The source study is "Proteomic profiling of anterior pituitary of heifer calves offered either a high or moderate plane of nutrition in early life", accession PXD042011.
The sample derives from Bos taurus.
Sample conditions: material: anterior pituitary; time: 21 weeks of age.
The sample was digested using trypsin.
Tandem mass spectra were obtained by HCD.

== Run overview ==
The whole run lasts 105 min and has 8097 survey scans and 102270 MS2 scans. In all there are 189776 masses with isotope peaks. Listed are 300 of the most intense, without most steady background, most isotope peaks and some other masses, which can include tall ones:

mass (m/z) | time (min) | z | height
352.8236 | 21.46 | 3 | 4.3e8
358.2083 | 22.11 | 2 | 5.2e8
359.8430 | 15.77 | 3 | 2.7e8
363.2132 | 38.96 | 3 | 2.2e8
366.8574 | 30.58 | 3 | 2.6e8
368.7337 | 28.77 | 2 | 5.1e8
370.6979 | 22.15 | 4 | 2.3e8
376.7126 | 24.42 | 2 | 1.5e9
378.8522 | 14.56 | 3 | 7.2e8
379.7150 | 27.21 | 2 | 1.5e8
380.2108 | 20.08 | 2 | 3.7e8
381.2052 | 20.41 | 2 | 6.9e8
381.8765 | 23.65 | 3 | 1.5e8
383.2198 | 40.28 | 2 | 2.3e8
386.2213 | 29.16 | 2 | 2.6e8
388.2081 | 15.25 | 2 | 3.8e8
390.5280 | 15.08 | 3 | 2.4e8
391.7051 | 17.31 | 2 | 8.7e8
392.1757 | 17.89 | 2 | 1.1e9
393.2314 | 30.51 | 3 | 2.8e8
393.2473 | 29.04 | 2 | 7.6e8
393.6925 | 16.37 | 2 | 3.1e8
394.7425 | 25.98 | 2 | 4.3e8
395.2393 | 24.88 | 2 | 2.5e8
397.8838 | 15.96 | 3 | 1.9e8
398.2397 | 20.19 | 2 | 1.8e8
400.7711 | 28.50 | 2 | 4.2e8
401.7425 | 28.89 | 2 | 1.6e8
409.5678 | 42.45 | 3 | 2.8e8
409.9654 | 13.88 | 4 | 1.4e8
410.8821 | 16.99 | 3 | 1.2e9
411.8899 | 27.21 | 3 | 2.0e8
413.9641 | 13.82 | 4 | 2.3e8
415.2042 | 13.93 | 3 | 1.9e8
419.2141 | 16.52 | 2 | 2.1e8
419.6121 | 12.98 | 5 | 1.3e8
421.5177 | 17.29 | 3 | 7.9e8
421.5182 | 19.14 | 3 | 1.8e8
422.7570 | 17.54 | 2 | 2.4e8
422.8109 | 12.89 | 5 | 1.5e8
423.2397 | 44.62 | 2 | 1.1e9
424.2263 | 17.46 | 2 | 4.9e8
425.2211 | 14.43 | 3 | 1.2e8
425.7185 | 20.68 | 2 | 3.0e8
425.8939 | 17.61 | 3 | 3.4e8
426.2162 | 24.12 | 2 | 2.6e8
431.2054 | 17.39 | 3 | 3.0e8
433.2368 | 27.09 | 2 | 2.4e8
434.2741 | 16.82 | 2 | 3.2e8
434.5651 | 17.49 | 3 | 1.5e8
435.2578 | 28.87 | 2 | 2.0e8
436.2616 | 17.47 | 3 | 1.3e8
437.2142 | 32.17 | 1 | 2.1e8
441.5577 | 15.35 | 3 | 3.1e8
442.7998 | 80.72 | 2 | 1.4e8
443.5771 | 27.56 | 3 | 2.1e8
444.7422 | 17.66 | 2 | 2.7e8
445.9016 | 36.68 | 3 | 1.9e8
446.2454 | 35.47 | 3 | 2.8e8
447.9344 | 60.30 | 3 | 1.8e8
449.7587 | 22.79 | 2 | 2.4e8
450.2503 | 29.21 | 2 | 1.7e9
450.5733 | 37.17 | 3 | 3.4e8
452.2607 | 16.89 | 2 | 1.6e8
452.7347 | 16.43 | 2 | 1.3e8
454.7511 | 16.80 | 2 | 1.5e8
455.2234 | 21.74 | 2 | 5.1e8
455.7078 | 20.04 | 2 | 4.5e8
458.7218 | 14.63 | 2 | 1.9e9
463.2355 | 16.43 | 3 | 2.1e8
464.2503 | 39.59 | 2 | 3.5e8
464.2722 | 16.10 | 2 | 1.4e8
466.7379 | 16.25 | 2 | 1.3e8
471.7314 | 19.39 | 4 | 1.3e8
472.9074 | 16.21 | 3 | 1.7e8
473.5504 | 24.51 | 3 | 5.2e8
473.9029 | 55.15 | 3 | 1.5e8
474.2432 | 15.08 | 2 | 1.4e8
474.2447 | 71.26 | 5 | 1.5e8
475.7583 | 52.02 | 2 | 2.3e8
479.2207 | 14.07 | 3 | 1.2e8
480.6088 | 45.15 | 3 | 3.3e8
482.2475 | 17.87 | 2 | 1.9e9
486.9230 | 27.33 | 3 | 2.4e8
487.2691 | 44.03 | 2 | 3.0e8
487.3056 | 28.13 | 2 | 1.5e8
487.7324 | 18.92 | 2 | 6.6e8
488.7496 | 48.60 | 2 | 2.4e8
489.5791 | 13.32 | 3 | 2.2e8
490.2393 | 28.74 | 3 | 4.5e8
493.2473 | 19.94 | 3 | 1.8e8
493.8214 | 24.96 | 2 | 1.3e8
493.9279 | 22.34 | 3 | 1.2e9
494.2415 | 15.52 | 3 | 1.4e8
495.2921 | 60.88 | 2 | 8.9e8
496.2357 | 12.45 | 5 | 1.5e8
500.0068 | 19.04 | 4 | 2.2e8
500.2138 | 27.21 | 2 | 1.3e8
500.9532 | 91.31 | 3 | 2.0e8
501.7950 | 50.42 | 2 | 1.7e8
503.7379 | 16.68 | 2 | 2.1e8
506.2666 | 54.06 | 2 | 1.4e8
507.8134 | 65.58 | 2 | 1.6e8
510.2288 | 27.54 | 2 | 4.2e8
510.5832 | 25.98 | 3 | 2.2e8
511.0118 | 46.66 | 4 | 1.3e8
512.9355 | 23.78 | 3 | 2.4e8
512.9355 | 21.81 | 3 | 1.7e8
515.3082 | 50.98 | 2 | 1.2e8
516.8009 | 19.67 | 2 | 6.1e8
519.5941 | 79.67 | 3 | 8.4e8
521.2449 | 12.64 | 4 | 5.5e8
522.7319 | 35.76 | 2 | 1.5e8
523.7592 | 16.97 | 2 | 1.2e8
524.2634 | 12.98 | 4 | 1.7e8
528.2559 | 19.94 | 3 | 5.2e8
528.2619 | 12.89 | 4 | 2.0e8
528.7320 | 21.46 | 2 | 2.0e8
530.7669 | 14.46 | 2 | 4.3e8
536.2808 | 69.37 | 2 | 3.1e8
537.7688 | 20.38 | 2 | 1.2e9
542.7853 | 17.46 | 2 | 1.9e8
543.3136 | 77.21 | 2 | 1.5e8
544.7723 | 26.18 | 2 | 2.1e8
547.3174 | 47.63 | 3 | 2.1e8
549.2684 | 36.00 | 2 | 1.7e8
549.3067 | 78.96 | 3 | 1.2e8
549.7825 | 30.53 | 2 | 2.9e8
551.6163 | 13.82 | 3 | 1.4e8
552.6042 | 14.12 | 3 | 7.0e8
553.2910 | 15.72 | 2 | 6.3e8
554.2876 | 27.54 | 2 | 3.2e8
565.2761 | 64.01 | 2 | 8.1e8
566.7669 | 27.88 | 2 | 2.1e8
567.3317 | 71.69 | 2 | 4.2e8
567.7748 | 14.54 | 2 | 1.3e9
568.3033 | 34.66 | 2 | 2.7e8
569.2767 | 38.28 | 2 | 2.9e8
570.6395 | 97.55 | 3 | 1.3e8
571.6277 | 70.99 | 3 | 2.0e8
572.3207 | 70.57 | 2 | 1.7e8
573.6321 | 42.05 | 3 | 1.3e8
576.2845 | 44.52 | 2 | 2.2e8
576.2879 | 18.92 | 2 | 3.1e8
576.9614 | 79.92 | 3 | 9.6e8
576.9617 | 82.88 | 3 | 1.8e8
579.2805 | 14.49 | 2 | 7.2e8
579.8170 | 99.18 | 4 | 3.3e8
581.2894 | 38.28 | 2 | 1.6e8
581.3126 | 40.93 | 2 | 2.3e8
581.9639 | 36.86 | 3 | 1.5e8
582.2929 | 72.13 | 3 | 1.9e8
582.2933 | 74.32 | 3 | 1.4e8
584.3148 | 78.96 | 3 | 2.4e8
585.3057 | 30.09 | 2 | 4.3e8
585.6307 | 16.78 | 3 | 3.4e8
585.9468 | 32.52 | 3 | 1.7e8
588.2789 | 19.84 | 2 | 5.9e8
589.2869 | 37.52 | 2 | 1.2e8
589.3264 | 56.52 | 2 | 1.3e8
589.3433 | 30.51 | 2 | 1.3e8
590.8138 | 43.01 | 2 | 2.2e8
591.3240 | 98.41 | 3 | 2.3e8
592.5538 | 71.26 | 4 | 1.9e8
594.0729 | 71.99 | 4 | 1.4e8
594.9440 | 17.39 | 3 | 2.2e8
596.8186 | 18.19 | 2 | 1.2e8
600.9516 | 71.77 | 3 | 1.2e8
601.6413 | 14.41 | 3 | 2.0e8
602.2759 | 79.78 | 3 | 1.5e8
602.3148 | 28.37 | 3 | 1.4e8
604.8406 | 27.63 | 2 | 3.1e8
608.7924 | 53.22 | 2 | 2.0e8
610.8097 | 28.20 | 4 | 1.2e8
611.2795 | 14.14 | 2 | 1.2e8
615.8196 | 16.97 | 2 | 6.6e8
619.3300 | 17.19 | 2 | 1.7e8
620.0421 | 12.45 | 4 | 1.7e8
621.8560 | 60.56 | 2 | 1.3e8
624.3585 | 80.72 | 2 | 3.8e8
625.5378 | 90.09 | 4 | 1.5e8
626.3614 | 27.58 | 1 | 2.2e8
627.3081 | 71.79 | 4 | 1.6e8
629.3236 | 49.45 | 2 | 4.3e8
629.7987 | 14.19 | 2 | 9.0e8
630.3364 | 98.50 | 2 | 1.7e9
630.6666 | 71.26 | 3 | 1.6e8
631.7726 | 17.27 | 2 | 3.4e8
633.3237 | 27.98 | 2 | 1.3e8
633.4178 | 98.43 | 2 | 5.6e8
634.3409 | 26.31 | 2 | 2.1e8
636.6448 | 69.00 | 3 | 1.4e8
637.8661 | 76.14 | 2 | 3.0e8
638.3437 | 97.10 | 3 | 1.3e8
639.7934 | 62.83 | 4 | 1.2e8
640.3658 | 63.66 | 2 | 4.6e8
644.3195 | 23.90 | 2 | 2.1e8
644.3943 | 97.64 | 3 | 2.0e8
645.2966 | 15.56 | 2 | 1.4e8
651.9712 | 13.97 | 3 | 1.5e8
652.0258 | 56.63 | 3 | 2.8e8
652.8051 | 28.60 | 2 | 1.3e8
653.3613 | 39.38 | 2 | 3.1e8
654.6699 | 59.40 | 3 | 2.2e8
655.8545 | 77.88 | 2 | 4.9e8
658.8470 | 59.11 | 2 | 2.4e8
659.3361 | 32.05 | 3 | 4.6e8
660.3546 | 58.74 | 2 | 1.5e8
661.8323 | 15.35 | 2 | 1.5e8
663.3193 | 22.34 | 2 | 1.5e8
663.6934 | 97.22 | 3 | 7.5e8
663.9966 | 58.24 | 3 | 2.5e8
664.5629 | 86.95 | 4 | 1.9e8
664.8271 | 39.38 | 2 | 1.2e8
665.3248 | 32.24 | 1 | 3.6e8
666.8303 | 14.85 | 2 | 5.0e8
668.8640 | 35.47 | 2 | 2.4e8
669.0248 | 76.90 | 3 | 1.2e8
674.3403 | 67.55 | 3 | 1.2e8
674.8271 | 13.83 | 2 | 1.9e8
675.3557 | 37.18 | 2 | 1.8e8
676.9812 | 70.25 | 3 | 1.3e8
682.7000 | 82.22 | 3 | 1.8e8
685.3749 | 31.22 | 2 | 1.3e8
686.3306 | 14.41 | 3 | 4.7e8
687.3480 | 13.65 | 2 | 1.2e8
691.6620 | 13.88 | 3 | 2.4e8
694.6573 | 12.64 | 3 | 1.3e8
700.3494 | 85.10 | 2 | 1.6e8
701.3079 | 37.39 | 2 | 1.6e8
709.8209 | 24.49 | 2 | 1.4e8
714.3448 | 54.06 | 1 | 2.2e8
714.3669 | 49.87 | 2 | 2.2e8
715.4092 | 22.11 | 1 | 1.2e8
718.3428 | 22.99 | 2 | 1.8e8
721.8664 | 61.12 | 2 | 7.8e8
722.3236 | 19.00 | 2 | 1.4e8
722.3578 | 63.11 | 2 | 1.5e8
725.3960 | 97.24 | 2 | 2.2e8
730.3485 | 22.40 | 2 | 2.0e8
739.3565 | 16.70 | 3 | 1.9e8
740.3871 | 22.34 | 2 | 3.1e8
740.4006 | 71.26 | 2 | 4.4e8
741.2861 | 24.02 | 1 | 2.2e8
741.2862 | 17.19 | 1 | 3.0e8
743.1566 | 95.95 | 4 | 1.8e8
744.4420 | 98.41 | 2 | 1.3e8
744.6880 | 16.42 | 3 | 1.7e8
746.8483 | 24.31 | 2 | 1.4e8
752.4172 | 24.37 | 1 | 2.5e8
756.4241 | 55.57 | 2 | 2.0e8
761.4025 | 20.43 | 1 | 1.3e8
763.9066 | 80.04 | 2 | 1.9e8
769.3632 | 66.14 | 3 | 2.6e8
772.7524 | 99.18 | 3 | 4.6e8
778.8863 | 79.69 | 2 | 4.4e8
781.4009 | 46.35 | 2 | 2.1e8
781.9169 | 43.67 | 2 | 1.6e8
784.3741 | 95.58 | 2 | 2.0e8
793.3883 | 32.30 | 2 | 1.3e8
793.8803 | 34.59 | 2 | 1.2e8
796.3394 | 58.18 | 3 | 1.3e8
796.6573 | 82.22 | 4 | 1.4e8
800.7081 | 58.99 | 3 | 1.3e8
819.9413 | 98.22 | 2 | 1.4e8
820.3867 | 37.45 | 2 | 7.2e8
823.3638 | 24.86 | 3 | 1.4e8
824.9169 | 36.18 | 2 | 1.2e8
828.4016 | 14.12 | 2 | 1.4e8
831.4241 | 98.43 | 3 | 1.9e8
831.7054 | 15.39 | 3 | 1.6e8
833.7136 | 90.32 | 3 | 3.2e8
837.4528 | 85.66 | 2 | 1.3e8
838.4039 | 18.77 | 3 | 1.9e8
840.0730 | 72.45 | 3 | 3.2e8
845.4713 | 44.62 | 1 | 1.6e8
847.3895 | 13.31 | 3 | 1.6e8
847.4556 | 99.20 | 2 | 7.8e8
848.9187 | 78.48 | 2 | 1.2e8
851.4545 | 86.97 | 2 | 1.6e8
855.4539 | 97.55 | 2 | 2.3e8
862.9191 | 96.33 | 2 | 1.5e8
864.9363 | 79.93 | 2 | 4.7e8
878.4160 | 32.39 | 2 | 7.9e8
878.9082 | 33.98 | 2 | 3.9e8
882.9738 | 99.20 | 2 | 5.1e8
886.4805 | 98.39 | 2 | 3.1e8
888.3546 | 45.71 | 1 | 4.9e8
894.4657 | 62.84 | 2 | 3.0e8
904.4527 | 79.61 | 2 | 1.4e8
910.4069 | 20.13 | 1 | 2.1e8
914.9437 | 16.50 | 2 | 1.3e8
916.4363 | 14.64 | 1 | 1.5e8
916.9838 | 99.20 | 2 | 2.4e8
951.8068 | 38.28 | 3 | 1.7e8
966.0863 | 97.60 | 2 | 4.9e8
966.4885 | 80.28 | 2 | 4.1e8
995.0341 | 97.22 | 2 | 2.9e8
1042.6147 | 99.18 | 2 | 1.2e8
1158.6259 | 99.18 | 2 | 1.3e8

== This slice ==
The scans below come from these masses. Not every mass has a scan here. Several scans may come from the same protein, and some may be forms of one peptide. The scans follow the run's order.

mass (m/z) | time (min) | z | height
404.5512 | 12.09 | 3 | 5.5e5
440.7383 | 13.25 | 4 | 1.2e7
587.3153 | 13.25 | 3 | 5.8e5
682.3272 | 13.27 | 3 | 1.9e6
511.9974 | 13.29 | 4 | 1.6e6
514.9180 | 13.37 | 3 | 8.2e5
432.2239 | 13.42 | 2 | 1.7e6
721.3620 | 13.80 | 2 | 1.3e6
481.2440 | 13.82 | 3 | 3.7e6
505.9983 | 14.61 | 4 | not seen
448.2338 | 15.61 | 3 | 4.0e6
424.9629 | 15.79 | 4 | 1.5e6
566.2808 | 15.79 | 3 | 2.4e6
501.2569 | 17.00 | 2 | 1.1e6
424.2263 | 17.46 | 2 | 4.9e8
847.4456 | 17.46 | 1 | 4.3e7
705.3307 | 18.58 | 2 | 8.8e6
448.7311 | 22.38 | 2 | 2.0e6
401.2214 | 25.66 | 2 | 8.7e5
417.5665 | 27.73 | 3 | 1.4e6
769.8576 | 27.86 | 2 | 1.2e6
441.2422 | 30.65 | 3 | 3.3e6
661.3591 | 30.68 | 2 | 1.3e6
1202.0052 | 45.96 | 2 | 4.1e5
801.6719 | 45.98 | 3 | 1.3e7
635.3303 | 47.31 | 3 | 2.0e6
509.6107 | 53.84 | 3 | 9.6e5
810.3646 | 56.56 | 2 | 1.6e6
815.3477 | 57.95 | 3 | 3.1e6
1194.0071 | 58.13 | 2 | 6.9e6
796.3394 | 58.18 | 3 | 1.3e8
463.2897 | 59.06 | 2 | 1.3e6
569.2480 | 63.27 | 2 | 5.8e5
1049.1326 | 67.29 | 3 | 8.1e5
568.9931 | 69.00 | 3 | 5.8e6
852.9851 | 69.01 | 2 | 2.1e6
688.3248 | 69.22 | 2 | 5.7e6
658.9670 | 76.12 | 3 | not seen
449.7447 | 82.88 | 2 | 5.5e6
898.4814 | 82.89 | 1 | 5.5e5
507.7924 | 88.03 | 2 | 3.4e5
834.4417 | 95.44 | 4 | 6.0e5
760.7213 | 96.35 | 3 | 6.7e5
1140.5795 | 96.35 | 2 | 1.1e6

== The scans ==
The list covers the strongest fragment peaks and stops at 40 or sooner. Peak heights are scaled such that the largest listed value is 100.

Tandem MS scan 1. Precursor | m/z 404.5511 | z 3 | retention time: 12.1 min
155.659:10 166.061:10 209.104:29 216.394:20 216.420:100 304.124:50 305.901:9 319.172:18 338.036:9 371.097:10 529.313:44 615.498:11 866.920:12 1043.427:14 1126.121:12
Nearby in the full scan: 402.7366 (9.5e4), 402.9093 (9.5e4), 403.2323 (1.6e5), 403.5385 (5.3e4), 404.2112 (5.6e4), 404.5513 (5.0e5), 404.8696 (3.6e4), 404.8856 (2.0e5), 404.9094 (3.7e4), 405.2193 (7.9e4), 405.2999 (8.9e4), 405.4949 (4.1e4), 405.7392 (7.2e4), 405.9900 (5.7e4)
Sequences that fit:
1) AHVTHHPISGR, probability 90%
From: MHC class I antigen (A0A7S6NKN5)
Explained peaks:
mz,ion
209.104,b2
319.172,y3
529.313,y5

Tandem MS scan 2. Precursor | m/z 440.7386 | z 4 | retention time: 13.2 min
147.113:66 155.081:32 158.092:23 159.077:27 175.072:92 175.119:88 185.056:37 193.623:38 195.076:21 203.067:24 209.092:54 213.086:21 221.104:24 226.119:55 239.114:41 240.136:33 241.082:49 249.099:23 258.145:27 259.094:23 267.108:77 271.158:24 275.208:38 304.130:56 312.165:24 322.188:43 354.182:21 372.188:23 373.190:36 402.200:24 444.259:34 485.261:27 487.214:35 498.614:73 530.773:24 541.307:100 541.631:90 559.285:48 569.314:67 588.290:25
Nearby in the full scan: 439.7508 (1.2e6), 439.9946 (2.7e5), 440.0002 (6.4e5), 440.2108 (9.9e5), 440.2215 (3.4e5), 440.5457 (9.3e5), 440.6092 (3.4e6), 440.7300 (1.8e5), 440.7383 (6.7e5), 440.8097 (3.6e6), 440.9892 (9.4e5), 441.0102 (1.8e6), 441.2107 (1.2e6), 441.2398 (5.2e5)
Sequences that fit:
1) HESLRPAGQSRPPTAR, probability 90%
From: DCC-interacting protein 13-alpha (APPL1, A5PKI0)
Explained peaks:
mz,ion
158.092,y1-NH3
175.119,y1
226.119,internal-PAG
239.114,a2
249.099,b2-H2O
267.108,b2
271.158,y5^2
312.165,b5^2
444.259,y4
485.261,y9^2
498.614,y14^3
541.307,y5
541.631,y15^3
569.314,y11^2

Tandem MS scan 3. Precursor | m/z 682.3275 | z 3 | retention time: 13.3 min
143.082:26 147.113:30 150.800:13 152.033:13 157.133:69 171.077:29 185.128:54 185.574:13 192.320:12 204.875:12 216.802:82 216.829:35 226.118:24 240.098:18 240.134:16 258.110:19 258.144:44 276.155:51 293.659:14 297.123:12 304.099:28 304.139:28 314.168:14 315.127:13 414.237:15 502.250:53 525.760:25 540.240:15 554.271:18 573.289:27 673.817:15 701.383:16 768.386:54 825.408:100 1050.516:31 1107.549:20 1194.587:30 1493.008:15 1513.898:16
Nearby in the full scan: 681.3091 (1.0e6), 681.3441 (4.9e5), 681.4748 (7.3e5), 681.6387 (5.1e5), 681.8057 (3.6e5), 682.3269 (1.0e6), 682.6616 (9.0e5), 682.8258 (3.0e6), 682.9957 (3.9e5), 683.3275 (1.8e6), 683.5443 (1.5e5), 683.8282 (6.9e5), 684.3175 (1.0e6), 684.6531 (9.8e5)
Sequences that fit:
1) ALEQKDEASEQDKAPEEK, probability 90%
From: Microtubule associated protein 1A (MAP1A, A0A3Q1M9Z4)
Explained peaks:
mz,ion
147.113,y1
157.133,a2
185.128,b2
258.144,y2-H2O
276.155,y2
314.168,b3
502.250,y4
573.289,y5
701.383,y6

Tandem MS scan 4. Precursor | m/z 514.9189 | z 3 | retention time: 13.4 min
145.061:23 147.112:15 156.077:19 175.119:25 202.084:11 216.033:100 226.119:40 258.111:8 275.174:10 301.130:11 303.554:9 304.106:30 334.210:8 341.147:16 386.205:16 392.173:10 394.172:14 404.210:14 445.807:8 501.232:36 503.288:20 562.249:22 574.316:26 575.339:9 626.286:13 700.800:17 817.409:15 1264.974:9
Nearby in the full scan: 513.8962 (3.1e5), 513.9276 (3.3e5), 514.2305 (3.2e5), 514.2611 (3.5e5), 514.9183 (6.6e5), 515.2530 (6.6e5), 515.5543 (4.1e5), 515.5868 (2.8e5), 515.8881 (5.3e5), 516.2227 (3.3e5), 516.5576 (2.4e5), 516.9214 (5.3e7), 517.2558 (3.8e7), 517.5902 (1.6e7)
Sequences that fit:
1) DKAGEPQDQAVEQK, probability 99%
From: Microtubule associated protein 1A (MAP1A, A0A3Q1M9Z4)
Explained peaks:
mz,ion
147.112,y1
226.119,b2-H2O
258.111,internal-AGE
275.174,y2
341.147,internal-PQD
386.205,y3-H2O
404.210,y3
501.232,b5
503.288,y4
574.316,y5
626.286,b12-NH3^2
817.409,y7

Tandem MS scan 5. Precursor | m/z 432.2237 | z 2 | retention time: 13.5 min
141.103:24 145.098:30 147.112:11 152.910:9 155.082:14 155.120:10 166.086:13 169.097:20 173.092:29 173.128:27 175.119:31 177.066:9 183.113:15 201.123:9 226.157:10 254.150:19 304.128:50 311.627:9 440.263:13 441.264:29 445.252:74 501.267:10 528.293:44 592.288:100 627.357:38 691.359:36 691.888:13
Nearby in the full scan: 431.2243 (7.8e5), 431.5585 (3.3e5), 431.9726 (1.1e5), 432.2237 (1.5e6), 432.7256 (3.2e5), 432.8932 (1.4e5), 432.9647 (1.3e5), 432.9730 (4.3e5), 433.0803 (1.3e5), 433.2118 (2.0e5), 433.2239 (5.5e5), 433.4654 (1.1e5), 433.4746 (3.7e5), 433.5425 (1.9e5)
Sequences that fit:
1) ATVM[Oxidation]GNVR, probability 99%
From: Glycoprotein hormones alpha chain (CGA, P01217)
Explained peaks:
mz,ion
145.098,a2
155.082,b2-H2O
173.092,b2
173.128,internal-TV-CO
175.119,y1
183.113,internal-TV-H2O
201.123,internal-TV
254.150,b3-H2O
445.252,y4
528.293,y5-CH4SO
592.288,y5
627.357,y6-CH4SO
691.359,y6

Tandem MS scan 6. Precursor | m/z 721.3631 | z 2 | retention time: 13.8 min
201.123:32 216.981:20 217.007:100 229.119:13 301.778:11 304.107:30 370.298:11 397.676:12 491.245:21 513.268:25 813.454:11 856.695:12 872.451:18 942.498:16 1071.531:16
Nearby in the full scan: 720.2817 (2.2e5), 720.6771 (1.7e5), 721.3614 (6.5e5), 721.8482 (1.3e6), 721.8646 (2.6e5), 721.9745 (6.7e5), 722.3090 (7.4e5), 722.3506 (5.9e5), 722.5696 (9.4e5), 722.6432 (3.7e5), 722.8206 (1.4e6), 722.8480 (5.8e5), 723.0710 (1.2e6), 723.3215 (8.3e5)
Sequences that fit:
1) EVAAEETAKPGPDK, probability 90%
From: Microtubule associated protein 1A (MAP1A, A0A3Q1M9Z4)
Explained peaks:
mz,ion
201.123,a2
229.119,b2
513.268,y5
813.454,y8
942.498,y9
1071.531,y10

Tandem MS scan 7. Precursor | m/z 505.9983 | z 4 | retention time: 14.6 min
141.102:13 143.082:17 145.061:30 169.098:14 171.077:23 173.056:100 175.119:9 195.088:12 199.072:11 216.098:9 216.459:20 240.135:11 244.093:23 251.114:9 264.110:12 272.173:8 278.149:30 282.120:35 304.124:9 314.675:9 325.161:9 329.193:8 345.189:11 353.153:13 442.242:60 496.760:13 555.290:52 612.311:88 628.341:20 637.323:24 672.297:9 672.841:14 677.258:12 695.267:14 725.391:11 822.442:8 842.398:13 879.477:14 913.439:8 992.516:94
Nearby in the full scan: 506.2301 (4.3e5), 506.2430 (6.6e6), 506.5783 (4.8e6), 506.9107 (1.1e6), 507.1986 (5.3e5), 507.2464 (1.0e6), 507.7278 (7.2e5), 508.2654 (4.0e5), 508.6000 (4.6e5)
Sequences that fit: no reliable match

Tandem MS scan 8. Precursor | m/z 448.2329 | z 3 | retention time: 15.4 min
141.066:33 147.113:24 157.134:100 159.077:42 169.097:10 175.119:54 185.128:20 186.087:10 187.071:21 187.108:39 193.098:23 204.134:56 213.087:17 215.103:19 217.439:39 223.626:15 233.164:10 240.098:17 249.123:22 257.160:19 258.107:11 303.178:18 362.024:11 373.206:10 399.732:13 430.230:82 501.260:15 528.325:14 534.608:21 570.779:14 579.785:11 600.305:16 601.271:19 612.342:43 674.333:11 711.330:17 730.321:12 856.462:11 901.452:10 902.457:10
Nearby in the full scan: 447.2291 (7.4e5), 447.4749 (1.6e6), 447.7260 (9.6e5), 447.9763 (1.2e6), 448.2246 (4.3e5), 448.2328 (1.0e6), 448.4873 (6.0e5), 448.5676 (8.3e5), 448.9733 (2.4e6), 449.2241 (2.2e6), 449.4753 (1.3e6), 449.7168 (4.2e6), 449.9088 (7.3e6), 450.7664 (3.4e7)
Sequences that fit:
1) ALEQEDKVPEGK, probability 90%
From: Microtubule associated protein 1A (MAP1A, A0A3Q1M9Z4)
Explained peaks:
mz,ion
147.113,y1
157.134,a2
185.128,b2
187.108,y2-NH3
204.134,y2
430.230,y4
570.779,y10-H2O^2
579.785,y10^2

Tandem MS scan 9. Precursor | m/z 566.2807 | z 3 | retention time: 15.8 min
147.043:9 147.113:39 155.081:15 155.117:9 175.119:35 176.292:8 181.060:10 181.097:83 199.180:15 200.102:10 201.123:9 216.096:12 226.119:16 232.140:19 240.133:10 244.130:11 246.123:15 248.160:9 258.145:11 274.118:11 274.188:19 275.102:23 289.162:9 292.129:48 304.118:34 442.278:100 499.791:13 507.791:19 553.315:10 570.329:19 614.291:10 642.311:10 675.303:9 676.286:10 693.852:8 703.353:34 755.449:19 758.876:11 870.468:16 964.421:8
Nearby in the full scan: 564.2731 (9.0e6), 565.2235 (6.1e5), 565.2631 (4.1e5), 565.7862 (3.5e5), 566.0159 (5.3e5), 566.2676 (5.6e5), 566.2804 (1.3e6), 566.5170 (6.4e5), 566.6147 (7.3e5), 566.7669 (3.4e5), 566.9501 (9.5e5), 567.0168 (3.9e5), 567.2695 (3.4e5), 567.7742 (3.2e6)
Sequences that fit:
1) YQYEDKDGKQPLGR, probability 99%
From: Aldo-keto reductase family 7 member A2 (AKR7A2, A0AAA9S338)
Explained peaks:
mz,ion
175.119,y1
226.119,internal-QP
232.140,y2
244.130,internal-DK
274.118,b2-H2O
275.102,b2-NH3
292.129,b2
442.278,y4
499.791,y9^2
553.315,y5-NH3
570.329,y5
703.353,y12^2
755.449,y7
758.876,y13-NH3^2
870.468,y8

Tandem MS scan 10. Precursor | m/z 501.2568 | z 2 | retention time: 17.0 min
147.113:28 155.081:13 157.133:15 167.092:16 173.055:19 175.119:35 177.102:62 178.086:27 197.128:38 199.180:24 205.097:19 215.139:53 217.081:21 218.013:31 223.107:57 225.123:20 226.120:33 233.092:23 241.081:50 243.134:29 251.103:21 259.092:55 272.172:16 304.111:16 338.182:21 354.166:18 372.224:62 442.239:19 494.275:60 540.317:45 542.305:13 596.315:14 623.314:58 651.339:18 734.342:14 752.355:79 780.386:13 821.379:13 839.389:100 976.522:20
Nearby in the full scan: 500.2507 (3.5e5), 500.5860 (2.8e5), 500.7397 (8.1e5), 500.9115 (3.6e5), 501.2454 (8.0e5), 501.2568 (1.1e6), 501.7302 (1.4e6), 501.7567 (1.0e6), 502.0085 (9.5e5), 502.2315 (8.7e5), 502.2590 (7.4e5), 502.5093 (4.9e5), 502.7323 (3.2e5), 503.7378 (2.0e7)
Sequences that fit:
1) GFQEPAPQK, probability 99%
From: Microtubule associated protein 1A (MAP1A, A0A3Q1M9Z4)
Explained peaks:
mz,ion
147.113,y1
177.102,a2
205.097,b2
372.224,y3
540.317,y5
651.339,y6-H2O
780.386,y7-NH3

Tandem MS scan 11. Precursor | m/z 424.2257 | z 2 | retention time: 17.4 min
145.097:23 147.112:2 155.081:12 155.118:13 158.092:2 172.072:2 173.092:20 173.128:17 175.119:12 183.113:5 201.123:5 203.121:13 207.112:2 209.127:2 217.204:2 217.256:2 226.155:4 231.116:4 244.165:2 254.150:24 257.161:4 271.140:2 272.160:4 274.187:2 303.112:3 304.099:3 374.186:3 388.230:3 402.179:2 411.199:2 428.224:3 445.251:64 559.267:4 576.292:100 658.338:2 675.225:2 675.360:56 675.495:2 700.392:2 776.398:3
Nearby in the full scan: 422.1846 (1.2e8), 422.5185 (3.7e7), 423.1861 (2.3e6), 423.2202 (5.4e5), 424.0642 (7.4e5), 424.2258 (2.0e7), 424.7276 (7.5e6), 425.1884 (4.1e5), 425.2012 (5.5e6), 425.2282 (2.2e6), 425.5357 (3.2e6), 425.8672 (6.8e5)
Relative to scan 5, the neutral mass is about 16.00 Da lighter. The peaks in common include scan 5's b2, y1 and y4. Moved by the same mass: that scan's y5 to 576.292, y6 to 675.360.
Sequences that fit:
1) ATVMGNVR, probability 99%
From: Glycoprotein hormones alpha chain (CGA, P01217)
Explained peaks:
mz,ion
145.097,a2
155.081,b2-H2O
158.092,y1-NH3
172.072,internal-GN
173.092,b2
173.128,internal-TV-CO
175.119,y1
183.113,internal-TV-H2O
201.123,internal-TV
203.121,internal-VM-CO
231.116,internal-VM
244.165,a3
254.150,b3-H2O
257.161,y2-NH3
271.140,internal-GNV
272.160,b3
274.187,y2
303.112,internal-MGN
388.230,y3
402.179,internal-VMGN
428.224,y4-NH3
445.251,y4
559.267,y5-NH3
576.292,y5
658.338,y6-NH3
675.360,y6

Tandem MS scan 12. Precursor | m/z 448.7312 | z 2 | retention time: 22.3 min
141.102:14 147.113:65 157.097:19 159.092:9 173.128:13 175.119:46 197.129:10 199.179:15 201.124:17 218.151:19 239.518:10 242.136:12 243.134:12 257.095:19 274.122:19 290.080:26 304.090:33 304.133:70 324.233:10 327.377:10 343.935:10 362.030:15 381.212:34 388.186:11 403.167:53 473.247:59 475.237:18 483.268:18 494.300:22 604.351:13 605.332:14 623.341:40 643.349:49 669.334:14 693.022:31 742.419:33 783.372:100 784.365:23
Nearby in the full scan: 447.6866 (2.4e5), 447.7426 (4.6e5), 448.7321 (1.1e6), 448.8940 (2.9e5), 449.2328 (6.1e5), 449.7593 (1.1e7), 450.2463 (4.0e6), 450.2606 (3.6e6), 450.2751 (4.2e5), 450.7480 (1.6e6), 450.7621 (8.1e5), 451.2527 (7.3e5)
Sequences that fit:
1) IC[Carbamidomethyl]ELYAK, probability 99%
From: Amine oxidase [flavin-containing] A (MAOA, P21398)
Explained peaks:
mz,ion
147.113,y1
201.124,y2-NH3
218.151,y2
274.122,b2
381.212,y3
403.167,b3
494.300,y4
605.332,y5-H2O
623.341,y5
783.372,y6

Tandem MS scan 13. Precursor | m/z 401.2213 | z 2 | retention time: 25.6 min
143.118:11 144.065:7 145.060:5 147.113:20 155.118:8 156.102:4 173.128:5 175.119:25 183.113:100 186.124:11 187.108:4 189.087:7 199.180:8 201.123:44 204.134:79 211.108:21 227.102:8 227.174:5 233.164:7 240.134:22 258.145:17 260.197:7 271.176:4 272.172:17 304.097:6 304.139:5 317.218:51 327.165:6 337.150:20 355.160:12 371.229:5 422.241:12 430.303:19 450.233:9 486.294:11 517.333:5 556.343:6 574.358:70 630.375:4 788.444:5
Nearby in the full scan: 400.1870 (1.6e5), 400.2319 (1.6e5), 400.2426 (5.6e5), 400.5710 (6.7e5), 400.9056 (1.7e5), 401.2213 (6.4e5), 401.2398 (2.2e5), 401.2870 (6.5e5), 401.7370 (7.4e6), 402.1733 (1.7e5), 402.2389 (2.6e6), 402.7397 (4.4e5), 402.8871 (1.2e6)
Sequences that fit:
1) DTVPELK, probability 90%
From: Microtubule associated protein 1A (MAP1A, A0A3Q1M9Z4)
Explained peaks:
mz,ion
147.113,y1
189.087,a2
260.197,y2
371.229,y3-H2O
486.294,y4
Likely co-fragmented peptide: EVGSIIGK, 2+, precursor 401.74. Ions: y2 204.134, y3 317.218, y4 430.303, y5 517.333, y6 574.358

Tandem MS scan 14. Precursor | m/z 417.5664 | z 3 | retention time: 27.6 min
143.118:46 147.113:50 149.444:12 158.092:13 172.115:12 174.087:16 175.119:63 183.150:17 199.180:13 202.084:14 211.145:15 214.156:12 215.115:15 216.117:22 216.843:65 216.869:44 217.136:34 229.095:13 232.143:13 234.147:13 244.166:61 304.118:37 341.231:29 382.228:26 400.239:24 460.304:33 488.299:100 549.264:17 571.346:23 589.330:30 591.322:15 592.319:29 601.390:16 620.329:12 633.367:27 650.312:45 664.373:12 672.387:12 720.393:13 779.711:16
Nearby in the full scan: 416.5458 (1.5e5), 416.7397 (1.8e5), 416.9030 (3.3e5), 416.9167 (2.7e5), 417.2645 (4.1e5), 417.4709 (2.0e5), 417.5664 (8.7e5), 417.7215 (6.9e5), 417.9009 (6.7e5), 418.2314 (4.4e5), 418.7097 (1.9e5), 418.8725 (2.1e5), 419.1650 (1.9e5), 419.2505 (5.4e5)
Sequences that fit:
1) RLAFITNNSSK, probability 99%
From: Glycerol-3-phosphate phosphatase (PGP, Q2T9S4)
Explained peaks:
mz,ion
147.113,y1
234.147,y2
341.231,b3
460.304,a4
488.299,b4
549.264,y5
650.312,y6

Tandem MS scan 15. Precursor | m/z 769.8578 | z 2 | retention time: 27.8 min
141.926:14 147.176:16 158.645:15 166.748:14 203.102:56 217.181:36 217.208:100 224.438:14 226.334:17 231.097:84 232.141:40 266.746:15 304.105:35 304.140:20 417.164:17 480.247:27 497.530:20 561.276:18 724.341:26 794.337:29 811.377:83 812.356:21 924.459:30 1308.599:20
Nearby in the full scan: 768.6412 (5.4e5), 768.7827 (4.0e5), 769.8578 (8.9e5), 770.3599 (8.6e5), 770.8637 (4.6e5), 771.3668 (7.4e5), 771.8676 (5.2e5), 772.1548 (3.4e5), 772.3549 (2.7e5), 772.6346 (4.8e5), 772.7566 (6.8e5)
Sequences that fit:
1) TEEGPTLSYGR[Deamidated]DGR, probability 90%
From: Matrin 3 (MATR3, A0AAA9TE63)
Explained peaks:
mz,ion
203.102,a2
231.097,b2
232.141,y2
417.164,b4
561.276,y5
724.341,y6
794.337,y7-NH3
811.377,y7
924.459,y8

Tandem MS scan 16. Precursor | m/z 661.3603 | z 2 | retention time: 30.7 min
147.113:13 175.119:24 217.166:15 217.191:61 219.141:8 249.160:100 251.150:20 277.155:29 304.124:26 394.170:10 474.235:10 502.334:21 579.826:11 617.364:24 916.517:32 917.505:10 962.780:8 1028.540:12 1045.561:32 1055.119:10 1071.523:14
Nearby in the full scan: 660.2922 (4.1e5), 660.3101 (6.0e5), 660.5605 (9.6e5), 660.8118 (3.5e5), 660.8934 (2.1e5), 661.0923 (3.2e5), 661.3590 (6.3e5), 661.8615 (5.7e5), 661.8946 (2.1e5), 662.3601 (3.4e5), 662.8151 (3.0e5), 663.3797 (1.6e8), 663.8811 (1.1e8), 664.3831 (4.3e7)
Sequences that fit:
1) YLENGKDTLLR, probability 99%
From: MHC class I antigen (A0A7S6NKN5)
Explained peaks:
mz,ion
175.119,y1
249.160,a2
277.155,b2
502.334,y4
579.826,y10^2
617.364,y5
916.517,y8
1028.540,y9-NH3
1045.561,y9

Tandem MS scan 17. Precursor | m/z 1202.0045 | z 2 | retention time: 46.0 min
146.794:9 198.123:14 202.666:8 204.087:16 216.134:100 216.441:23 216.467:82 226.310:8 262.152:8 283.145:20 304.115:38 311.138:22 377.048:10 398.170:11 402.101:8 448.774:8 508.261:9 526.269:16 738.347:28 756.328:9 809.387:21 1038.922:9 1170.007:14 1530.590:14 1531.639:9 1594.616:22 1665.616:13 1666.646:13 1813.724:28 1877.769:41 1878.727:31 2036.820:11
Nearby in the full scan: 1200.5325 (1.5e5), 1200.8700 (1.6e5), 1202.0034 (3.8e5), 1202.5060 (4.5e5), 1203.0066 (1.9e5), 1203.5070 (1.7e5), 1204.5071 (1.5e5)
Sequences that fit:
1) YFSKPDAPIYQC[Carbamidomethyl]M[Oxidation]GC[Carbamidomethyl]C[Carbamidomethyl]FSR, probability 90%
From: Glycoprotein hormones alpha chain (CGA, P01217)
Explained peaks:
mz,ion
262.152,y2
283.145,a2
311.138,b2
398.170,b3
508.261,b4-H2O
526.269,b4
738.347,b6
809.387,b7
1170.007,parent-CH4SO^2
1594.616,y12
1877.769,y15

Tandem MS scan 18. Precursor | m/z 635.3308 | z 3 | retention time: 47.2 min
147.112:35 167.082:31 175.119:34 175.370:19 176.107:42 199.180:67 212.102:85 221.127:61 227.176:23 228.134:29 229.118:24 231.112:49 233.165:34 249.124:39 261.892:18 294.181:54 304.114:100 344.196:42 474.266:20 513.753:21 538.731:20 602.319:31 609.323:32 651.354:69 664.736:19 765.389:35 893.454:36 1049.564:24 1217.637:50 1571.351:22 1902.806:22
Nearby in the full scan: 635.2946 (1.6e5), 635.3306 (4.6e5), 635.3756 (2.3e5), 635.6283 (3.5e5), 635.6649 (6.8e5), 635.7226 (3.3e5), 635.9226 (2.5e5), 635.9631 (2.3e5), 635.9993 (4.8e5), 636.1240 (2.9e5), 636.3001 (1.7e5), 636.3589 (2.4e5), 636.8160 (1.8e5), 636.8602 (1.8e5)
Sequences that fit:
1) FTLNPNPAGVQNPHIER, probability 90%
From: Dual specificity mitogen-activated protein kinase kinase 4 (MAP2K4, A0AAA9T950)
Explained peaks:
mz,ion
175.119,y1
221.127,a2
228.134,internal-AGV
231.112,b2-H2O
249.124,b2
344.196,b3-H2O
609.323,y11^2
651.354,y5
765.389,y6
893.454,y7
1049.564,y9
1217.637,y11

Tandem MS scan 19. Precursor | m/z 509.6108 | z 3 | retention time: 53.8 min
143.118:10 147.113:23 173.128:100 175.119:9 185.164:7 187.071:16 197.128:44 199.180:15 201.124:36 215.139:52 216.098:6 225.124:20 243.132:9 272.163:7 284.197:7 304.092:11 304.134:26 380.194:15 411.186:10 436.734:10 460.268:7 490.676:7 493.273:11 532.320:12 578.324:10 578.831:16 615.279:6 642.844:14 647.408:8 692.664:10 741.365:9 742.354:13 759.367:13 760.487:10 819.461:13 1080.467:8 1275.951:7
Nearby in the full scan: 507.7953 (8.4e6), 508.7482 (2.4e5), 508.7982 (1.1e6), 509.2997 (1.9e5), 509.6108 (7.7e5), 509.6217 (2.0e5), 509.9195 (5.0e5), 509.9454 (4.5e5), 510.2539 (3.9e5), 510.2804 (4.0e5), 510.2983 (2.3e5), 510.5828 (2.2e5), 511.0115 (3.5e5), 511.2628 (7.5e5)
Sequences that fit:
1) ELEGILLPSDRER, probability 99%
From: Protein OS-9 (OS9, Q3MHX6)
Explained peaks:
mz,ion
175.119,y1
215.139,a2
225.124,b2-H2O
243.132,b2
284.197,internal-GIL
380.194,y6^2
411.186,b4-H2O
436.734,y7^2
460.268,y3
493.273,y8^2
578.324,y10^2
642.844,y11^2
741.365,y6-H2O
742.354,y6-NH3
759.367,y6

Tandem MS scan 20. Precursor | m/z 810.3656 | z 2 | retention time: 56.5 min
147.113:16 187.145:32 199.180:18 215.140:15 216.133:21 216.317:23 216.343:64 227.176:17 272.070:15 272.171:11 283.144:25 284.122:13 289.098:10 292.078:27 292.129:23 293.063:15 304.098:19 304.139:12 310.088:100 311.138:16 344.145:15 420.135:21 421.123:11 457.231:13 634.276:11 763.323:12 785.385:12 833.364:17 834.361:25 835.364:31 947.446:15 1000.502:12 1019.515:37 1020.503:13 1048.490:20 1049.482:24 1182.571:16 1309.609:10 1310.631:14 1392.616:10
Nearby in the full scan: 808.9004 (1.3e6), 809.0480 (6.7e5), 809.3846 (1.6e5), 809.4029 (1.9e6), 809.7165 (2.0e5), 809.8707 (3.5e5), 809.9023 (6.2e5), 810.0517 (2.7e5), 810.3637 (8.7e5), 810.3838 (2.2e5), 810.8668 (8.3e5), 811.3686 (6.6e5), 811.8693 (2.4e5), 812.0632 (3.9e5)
Sequences that fit:
1) YFSKPDAPIYQC[Carbamidomethyl]M, probability 75%
From: Glycoprotein hormones alpha chain (CGA, P01217), if the peptide is right
Explained peaks:
mz,ion
283.144,a2
284.122,internal-PDA
292.078,y2-H2O
310.088,y2
311.138,b2
420.135,y3-H2O
421.123,y3-NH3
1019.515,b9
1182.571,b10
1309.609,y11
1310.631,b11

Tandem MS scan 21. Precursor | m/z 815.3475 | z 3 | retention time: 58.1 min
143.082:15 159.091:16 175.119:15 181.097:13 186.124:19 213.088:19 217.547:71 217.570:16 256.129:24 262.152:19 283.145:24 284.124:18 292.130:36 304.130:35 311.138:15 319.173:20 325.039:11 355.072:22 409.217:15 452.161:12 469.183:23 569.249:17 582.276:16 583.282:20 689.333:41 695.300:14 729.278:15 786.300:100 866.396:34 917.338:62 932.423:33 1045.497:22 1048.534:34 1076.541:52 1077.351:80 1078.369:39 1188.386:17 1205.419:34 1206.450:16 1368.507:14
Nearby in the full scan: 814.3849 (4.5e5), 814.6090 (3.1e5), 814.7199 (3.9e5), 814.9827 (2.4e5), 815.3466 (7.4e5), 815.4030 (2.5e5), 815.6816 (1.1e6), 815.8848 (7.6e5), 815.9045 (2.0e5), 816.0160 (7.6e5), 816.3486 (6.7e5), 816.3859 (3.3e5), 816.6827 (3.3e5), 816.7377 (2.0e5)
Sequences that fit:
1) YFSK[Carbamidomethyl]PDAPIYQC[Carbamidomethyl]MGC[Carbamidomethyl]C[Carbamidomethyl]FSR, probability 50%
2) [Carbamidomethyl]-YFSKPDAPIYQC[Carbamidomethyl]MGC[Carbamidomethyl]C[Carbamidomethyl]FSR, probability 15%
3) YFSKPD[Carbamidomethyl]APIYQC[Carbamidomethyl]MGC[Carbamidomethyl]C[Carbamidomethyl]FSR, probability 5%
The peaks do not settle the modification site.
From: Glycoprotein hormones alpha chain (CGA, P01217), if the peptide is right
Explained peaks (best match):
mz,ion
175.119,y1
213.088,internal-PD
262.152,y2
283.145,a2
284.124,internal-PDA
292.130,internal-YQ
311.138,b2
409.217,y3
452.161,internal-YQC[Carbamidomethyl]
569.249,y4
583.282,b4
729.278,y5
786.300,y6
866.396,b7
917.338,y7
1076.541,b9
1188.386,y9-NH3
1205.419,y9
1368.507,y10

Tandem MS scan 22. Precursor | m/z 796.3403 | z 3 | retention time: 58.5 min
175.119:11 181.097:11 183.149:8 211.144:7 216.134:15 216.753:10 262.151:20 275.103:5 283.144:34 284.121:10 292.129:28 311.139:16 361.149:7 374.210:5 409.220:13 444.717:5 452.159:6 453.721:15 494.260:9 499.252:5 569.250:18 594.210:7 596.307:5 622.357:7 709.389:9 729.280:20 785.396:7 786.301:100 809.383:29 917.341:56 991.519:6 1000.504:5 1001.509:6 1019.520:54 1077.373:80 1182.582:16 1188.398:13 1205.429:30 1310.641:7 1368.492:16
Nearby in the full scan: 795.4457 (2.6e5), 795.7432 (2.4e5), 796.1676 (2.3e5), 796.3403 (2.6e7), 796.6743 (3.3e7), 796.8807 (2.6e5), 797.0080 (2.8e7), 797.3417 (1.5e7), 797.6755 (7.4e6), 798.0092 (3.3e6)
Relative to scan 17, the neutral mass is about 16.00 Da lighter. Shared peaks include scan 17's b2, b7 and y2.
Sequences that fit:
1) YFSKPDAPIYQC[Carbamidomethyl]MGC[Carbamidomethyl]C[Carbamidomethyl]FSR, probability 99%
From: Glycoprotein hormones alpha chain (CGA, P01217)
Explained peaks:
mz,ion
175.119,y1
183.149,internal-PI-CO
211.144,internal-PI
216.134,internal-SK
262.151,y2
283.144,a2
284.121,internal-PDA
292.129,internal-YQ
311.139,b2
374.210,internal-PIY
409.220,y3
444.717,b8-H2O^2
452.159,internal-YQC[Carbamidomethyl]
453.721,b8^2
494.260,internal-PDAPI
569.250,y4
594.210,y9-H2O^2
729.280,y5
786.301,y6
809.383,b7
917.341,y7
991.519,a9
1001.509,b9-H2O
1019.520,b9
1077.373,y8
1182.582,b10
1188.398,y9-NH3
1205.429,y9
1310.641,b11
1368.492,y10

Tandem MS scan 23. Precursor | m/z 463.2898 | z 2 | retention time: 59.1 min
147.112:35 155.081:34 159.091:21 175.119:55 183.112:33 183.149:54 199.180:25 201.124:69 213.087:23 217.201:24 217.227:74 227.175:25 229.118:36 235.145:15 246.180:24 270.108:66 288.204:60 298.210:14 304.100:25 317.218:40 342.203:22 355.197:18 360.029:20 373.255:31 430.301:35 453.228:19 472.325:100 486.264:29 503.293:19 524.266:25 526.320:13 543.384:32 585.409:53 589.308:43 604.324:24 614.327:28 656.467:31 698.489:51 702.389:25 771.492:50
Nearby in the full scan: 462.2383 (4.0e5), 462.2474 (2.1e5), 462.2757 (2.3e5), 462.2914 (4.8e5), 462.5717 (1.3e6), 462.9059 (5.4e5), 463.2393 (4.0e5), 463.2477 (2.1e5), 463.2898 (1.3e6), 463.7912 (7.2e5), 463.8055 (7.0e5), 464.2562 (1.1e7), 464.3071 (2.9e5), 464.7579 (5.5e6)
Sequences that fit:
1) GPDLLIAVK, probability 99%
From: UDP-GlcNAc:betaGal beta-1,3-N-acetylglucosaminyltransferase 9 (B3GNT9, Q17QZ8)
Explained peaks:
mz,ion
147.112,y1
155.081,b2
246.180,y2
270.108,b3
298.210,internal-LIA
317.218,y3
342.203,internal-DLL
430.301,y4
543.384,y5
656.467,y6
771.492,y7
Likely co-fragmented peptide: RISEQFTAMFR, 3+, precursor 462.57. Ions: y1 175.119, y3 453.228, b4 486.264, y4 524.266, b5 614.327

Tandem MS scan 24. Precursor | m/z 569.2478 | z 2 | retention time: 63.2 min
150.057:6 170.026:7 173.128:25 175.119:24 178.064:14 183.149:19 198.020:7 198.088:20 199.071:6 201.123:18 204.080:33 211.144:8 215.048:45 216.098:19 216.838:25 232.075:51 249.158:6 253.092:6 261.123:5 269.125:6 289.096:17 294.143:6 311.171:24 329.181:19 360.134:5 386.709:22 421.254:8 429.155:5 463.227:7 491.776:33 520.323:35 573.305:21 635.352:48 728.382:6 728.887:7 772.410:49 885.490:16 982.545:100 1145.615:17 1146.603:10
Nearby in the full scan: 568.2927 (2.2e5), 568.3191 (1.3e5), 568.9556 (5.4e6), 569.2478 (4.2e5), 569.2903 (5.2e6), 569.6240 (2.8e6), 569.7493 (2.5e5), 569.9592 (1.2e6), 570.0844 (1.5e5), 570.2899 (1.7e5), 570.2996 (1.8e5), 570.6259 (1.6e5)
Sequences that fit: unidentified

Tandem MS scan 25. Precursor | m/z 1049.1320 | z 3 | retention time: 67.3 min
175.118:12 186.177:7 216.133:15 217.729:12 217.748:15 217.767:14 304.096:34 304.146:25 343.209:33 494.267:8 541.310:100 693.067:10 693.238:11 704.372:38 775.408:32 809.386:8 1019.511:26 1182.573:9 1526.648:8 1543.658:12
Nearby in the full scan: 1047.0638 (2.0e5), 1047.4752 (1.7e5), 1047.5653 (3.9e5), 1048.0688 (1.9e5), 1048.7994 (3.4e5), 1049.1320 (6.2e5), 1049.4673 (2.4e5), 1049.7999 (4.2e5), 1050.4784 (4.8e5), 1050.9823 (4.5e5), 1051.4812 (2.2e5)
Sequences that fit:
1) YFSKPDAPIYQ[Deamidated]C[Carbamidomethyl]MGC[Carbamidomethyl]C[Carbamidomethyl]FSRAYPTPAR with an M+1 precursor, probability 80%
2) YFSKPDAPIYQC[Carbamidomethyl]MGC[Carbamidomethyl]C[Carbamidomethyl]FSRAYPTPAR with an M+2 precursor, probability 5%
The extra dalton could be deamidation or an isotope peak.
From: Glycoprotein hormones alpha chain (CGA, P01217)
Explained peaks (best match):
mz,ion
175.118,y1
216.133,internal-SK
343.209,y3
541.310,y5
704.372,y6
775.408,y7
809.386,b7
1019.511,b9
1182.573,b10

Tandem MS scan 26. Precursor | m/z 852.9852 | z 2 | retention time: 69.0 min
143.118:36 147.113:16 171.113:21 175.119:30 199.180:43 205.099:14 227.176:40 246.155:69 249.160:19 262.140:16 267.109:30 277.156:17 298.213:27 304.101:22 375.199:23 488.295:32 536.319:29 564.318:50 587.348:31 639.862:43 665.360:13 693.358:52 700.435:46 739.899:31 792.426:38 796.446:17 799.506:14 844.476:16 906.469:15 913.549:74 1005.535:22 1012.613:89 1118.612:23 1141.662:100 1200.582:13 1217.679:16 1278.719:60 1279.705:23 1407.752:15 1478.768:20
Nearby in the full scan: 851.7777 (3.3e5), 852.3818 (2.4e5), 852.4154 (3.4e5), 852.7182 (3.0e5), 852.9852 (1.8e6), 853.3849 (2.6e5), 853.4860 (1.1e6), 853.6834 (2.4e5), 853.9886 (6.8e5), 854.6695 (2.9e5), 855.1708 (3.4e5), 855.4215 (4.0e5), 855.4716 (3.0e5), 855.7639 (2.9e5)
Sequences that fit:
1) LLAEHEVNVLVLEAR, probability 99%
From: Amine oxidase [flavin-containing] A (MAOA, P21398)
Explained peaks:
mz,ion
175.119,y1
199.180,a2
227.176,b2
246.155,y2
267.109,internal-EH
298.213,b3
375.199,y3
536.319,a5
564.318,b5
587.348,y5
639.862,y11^2
665.360,a6
693.358,b6
700.435,y6
739.899,y13^2
792.426,b7
796.446,y14^2
799.506,y7
844.476,parent-NH3^2
906.469,b8
913.549,y8
1005.535,b9
1012.613,y9
1118.612,b10
1141.662,y10
1217.679,b11
1278.719,y11
1407.752,y12

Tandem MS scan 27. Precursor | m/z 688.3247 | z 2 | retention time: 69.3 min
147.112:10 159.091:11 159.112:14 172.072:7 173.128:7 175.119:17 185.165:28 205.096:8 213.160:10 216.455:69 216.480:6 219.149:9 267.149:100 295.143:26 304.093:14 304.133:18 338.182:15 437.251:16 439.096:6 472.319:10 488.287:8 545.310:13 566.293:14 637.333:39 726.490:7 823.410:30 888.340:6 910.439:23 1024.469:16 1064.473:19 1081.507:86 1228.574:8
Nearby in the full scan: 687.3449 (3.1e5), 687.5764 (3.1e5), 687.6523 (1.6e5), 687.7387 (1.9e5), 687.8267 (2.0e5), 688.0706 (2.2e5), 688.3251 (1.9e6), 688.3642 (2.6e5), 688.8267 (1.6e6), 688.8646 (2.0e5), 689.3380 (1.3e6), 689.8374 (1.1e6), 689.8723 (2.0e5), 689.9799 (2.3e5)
Sequences that fit:
1) FFGNSWAEVYR, probability 99%
From: Aldo-keto reductase family 7 member A2 (AKR7A2, A0AAA9S338)
Explained peaks:
mz,ion
159.091,imm W
172.072,internal-GN
175.119,y1
205.096,internal-FG
267.149,a2
295.143,b2
338.182,y2
437.251,y3
566.293,y4
637.333,y5
823.410,y6
910.439,y7
1064.473,y9-NH3
1081.507,y9
1228.574,y10

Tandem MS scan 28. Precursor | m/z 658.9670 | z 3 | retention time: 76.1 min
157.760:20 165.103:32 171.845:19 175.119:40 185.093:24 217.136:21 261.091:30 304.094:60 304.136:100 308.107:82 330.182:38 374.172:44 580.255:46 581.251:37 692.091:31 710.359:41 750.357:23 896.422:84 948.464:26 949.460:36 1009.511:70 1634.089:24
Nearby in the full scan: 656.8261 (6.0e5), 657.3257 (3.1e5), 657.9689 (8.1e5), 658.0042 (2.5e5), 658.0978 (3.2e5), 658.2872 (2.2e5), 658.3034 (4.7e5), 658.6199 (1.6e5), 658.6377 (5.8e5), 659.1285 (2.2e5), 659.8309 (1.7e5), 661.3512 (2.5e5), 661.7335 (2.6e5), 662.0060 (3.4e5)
Sequences that fit: no peptide assigned

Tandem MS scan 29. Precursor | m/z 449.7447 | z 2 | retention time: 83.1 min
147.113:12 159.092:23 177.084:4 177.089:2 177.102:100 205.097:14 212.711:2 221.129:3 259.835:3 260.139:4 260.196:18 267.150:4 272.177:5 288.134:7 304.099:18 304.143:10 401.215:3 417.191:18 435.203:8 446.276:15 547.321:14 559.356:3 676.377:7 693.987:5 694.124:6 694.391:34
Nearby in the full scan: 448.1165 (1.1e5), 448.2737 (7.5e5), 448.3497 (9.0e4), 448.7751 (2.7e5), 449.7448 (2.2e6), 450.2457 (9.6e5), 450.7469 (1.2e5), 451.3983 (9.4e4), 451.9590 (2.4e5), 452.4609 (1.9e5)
Sequences that fit:
1) GFFTWLK, probability 99%
From: Moesin (MSN, Q2HJ49)
Explained peaks:
mz,ion
147.113,y1
159.092,imm W
177.102,a2
205.097,b2
260.139,internal-TW-CO
260.196,y2
288.134,internal-TW
401.215,internal-TWL
435.203,b4-H2O
446.276,y3
547.321,y4
676.377,y5-H2O
694.391,y5

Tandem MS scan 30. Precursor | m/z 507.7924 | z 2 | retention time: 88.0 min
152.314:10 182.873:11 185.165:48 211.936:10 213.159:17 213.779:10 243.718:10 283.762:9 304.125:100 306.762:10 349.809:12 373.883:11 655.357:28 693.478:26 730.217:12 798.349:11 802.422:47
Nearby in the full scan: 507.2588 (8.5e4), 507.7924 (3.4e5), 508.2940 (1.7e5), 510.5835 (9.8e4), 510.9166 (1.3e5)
Sequences that fit:
1) VLFGFLYR, probability 70%
From: NudC domain-containing protein 3 (NUDCD3, Q24K01), if the peptide is right
Explained peaks:
mz,ion
185.165,a2
213.159,b2
655.357,y5
802.422,y6

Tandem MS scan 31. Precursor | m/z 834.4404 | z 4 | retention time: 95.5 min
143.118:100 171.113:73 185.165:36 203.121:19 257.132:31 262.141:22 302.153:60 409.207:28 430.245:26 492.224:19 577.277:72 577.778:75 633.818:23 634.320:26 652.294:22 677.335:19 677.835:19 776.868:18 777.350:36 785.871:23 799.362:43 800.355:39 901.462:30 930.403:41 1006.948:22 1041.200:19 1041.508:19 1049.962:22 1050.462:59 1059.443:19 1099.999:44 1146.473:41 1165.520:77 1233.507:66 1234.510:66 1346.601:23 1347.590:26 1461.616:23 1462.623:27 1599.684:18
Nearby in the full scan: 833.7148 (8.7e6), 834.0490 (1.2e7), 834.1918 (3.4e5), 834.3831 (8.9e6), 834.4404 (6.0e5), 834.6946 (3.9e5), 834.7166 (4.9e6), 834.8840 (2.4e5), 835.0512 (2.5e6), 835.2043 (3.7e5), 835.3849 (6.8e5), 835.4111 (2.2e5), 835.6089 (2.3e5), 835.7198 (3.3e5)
Sequences that fit: unassigned
Several fragments fit a peptide of similar m/z: AVMVSHYIHDLSSEMFNEFDK, 3+, precursor 833.72. Ions: b2 171.113, y2 262.141, b3 302.153, y3 409.207, y5 652.294, y6 799.362, b8 901.462, y7 930.403, y8 1059.443, y9 1146.473, y10 1233.507, y11 1346.601, y12 1461.616

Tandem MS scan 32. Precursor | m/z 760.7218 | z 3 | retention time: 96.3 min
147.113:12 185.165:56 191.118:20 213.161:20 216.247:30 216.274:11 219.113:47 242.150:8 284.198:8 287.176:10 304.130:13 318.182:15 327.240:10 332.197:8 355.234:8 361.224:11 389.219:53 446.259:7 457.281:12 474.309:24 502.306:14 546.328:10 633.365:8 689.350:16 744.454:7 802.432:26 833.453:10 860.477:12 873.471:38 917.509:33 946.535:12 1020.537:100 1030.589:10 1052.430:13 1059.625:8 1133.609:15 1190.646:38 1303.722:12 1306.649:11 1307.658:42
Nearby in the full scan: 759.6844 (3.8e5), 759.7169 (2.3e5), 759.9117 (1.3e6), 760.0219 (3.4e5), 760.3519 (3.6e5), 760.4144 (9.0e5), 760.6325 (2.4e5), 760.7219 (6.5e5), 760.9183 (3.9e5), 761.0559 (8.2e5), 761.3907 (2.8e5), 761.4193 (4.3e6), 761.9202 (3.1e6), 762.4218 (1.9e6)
Sequences that fit:
1) TSDAGQMFDVVVIGGGISGLSAAK, probability 90%
From: Amine oxidase [flavin-containing] A (MAOA, P21398)
Explained peaks:
mz,ion
147.113,y1
546.328,y6
633.365,y7
860.477,y10
917.509,y11
1030.589,y12
1052.430,b10
Likely co-fragmented peptide: FALGIFAINEAVEK, 2+, precursor 761.42. Ions: b2 219.113, b3 332.197, b4 389.219, y4 446.259, b5 502.306, y6 689.350, y7 802.432, y8 873.471, y9 1020.537, y11 1190.646, y12 1303.722

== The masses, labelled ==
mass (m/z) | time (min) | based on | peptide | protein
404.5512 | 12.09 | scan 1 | AHVTHHPISGR | MHC class I antigen (A0A7S6NKN5)
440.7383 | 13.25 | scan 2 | HESLRPAGQSRPPTAR | APPL1
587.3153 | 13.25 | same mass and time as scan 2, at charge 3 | HESLRPAGQSRPPTAR | APPL1
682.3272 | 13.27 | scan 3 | ALEQKDEASEQDKAPEEK | MAP1A
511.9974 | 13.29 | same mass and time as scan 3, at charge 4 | ALEQKDEASEQDKAPEEK | MAP1A
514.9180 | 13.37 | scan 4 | DKAGEPQDQAVEQK | MAP1A
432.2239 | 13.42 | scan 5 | ATVM[Oxidation]GNVR | CGA
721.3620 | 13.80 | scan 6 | EVAAEETAKPGPDK | MAP1A
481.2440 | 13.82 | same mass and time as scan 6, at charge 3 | EVAAEETAKPGPDK | MAP1A
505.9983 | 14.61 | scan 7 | unlabelled | -
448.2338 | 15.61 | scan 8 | ALEQEDKVPEGK | MAP1A
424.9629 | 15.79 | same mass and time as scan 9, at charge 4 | YQYEDKDGKQPLGR | AKR7A2
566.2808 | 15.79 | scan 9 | YQYEDKDGKQPLGR | AKR7A2
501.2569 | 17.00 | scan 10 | GFQEPAPQK | MAP1A
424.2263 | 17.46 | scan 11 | ATVMGNVR | CGA
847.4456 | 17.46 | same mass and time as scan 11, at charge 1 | ATVMGNVR | CGA
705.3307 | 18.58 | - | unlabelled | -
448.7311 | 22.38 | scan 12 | IC[Carbamidomethyl]ELYAK | MAOA
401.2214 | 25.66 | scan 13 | DTVPELK | MAP1A
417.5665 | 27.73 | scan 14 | RLAFITNNSSK | PGP
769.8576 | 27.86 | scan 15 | TEEGPTLSYGR[Deamidated]DGR | MATR3
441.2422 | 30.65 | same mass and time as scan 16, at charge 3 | YLENGKDTLLR | MHC class I antigen (A0A7S6NKN5)
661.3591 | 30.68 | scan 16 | YLENGKDTLLR | MHC class I antigen (A0A7S6NKN5)
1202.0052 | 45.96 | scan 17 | YFSKPDAPIYQC[Carbamidomethyl]M[Oxidation]GC[Carbamidomethyl]C[Carbamidomethyl]FSR | CGA
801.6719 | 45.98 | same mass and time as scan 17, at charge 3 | YFSKPDAPIYQC[Carbamidomethyl]M[Oxidation]GC[Carbamidomethyl]C[Carbamidomethyl]FSR | CGA
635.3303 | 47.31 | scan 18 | FTLNPNPAGVQNPHIER | MAP2K4
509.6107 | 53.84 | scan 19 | ELEGILLPSDRER | OS9
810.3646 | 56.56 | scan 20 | YFSKPDAPIYQC[Carbamidomethyl]M (uncertain) | CGA, if the peptide is right
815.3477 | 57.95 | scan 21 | YFSK[Carbamidomethyl]PDAPIYQC[Carbamidomethyl]MGC[Carbamidomethyl]C[Carbamidomethyl]FSR (uncertain) | CGA, if the peptide is right
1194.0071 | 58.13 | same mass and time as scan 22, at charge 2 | YFSKPDAPIYQC[Carbamidomethyl]MGC[Carbamidomethyl]C[Carbamidomethyl]FSR | CGA
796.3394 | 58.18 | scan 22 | YFSKPDAPIYQC[Carbamidomethyl]MGC[Carbamidomethyl]C[Carbamidomethyl]FSR | CGA
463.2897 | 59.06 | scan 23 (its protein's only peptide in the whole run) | GPDLLIAVK | B3GNT9 (rests on one peptide)
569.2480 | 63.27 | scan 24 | unlabelled | -
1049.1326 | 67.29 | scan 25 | YFSKPDAPIYQ[Deamidated]C[Carbamidomethyl]MGC[Carbamidomethyl]C[Carbamidomethyl]FSRAYPTPAR with an M+1 precursor (uncertain) | CGA
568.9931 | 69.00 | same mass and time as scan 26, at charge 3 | LLAEHEVNVLVLEAR | MAOA
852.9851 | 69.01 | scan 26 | LLAEHEVNVLVLEAR | MAOA
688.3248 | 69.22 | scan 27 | FFGNSWAEVYR | AKR7A2
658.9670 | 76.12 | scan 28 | unlabelled | -
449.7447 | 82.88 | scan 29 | GFFTWLK | MSN
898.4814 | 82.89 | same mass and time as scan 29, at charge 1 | GFFTWLK | MSN
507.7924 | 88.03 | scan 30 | VLFGFLYR (uncertain) | NUDCD3, if the peptide is right
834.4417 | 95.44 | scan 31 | unlabelled | -
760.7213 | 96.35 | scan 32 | TSDAGQMFDVVVIGGGISGLSAAK | MAOA
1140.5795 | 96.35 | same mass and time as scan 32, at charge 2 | TSDAGQMFDVVVIGGGISGLSAAK | MAOA

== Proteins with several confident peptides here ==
- Scans 1 and 16: 2 peptides of MHC class I antigen (A0A7S6NKN5). These scans cover residues 192-202 and 208-218 of its 359 residues.
- Scans 3, 4, 6, 8, 10 and 13: 6 peptides of Microtubule associated protein 1A (MAP1A, A0A3Q1M9Z4). These scans cover residues 1273-1286, 1632-1645, 1795-1806, 1826-1832, 1835-1852 and 2080-2088 of its 3122 residues.
- Scans 5, 11, 17, 22 and 25: 3 peptides of Glycoprotein hormones alpha chain (CGA, P01217). These scans cover residues 45-70 and 96-103 of its 120 residues. Scans 20 and 21 may belong here too.
- Scans 9 and 27: 2 peptides of Aldo-keto reductase family 7 member A2 (AKR7A2, A0AAA9S338). These scans cover residues 356-380 of its 478 residues.
- Scans 12, 26 and 32: 3 peptides of Amine oxidase [flavin-containing] A (MAOA, P21398). These scans cover residues 7-45 and 373-379 of its 527 residues.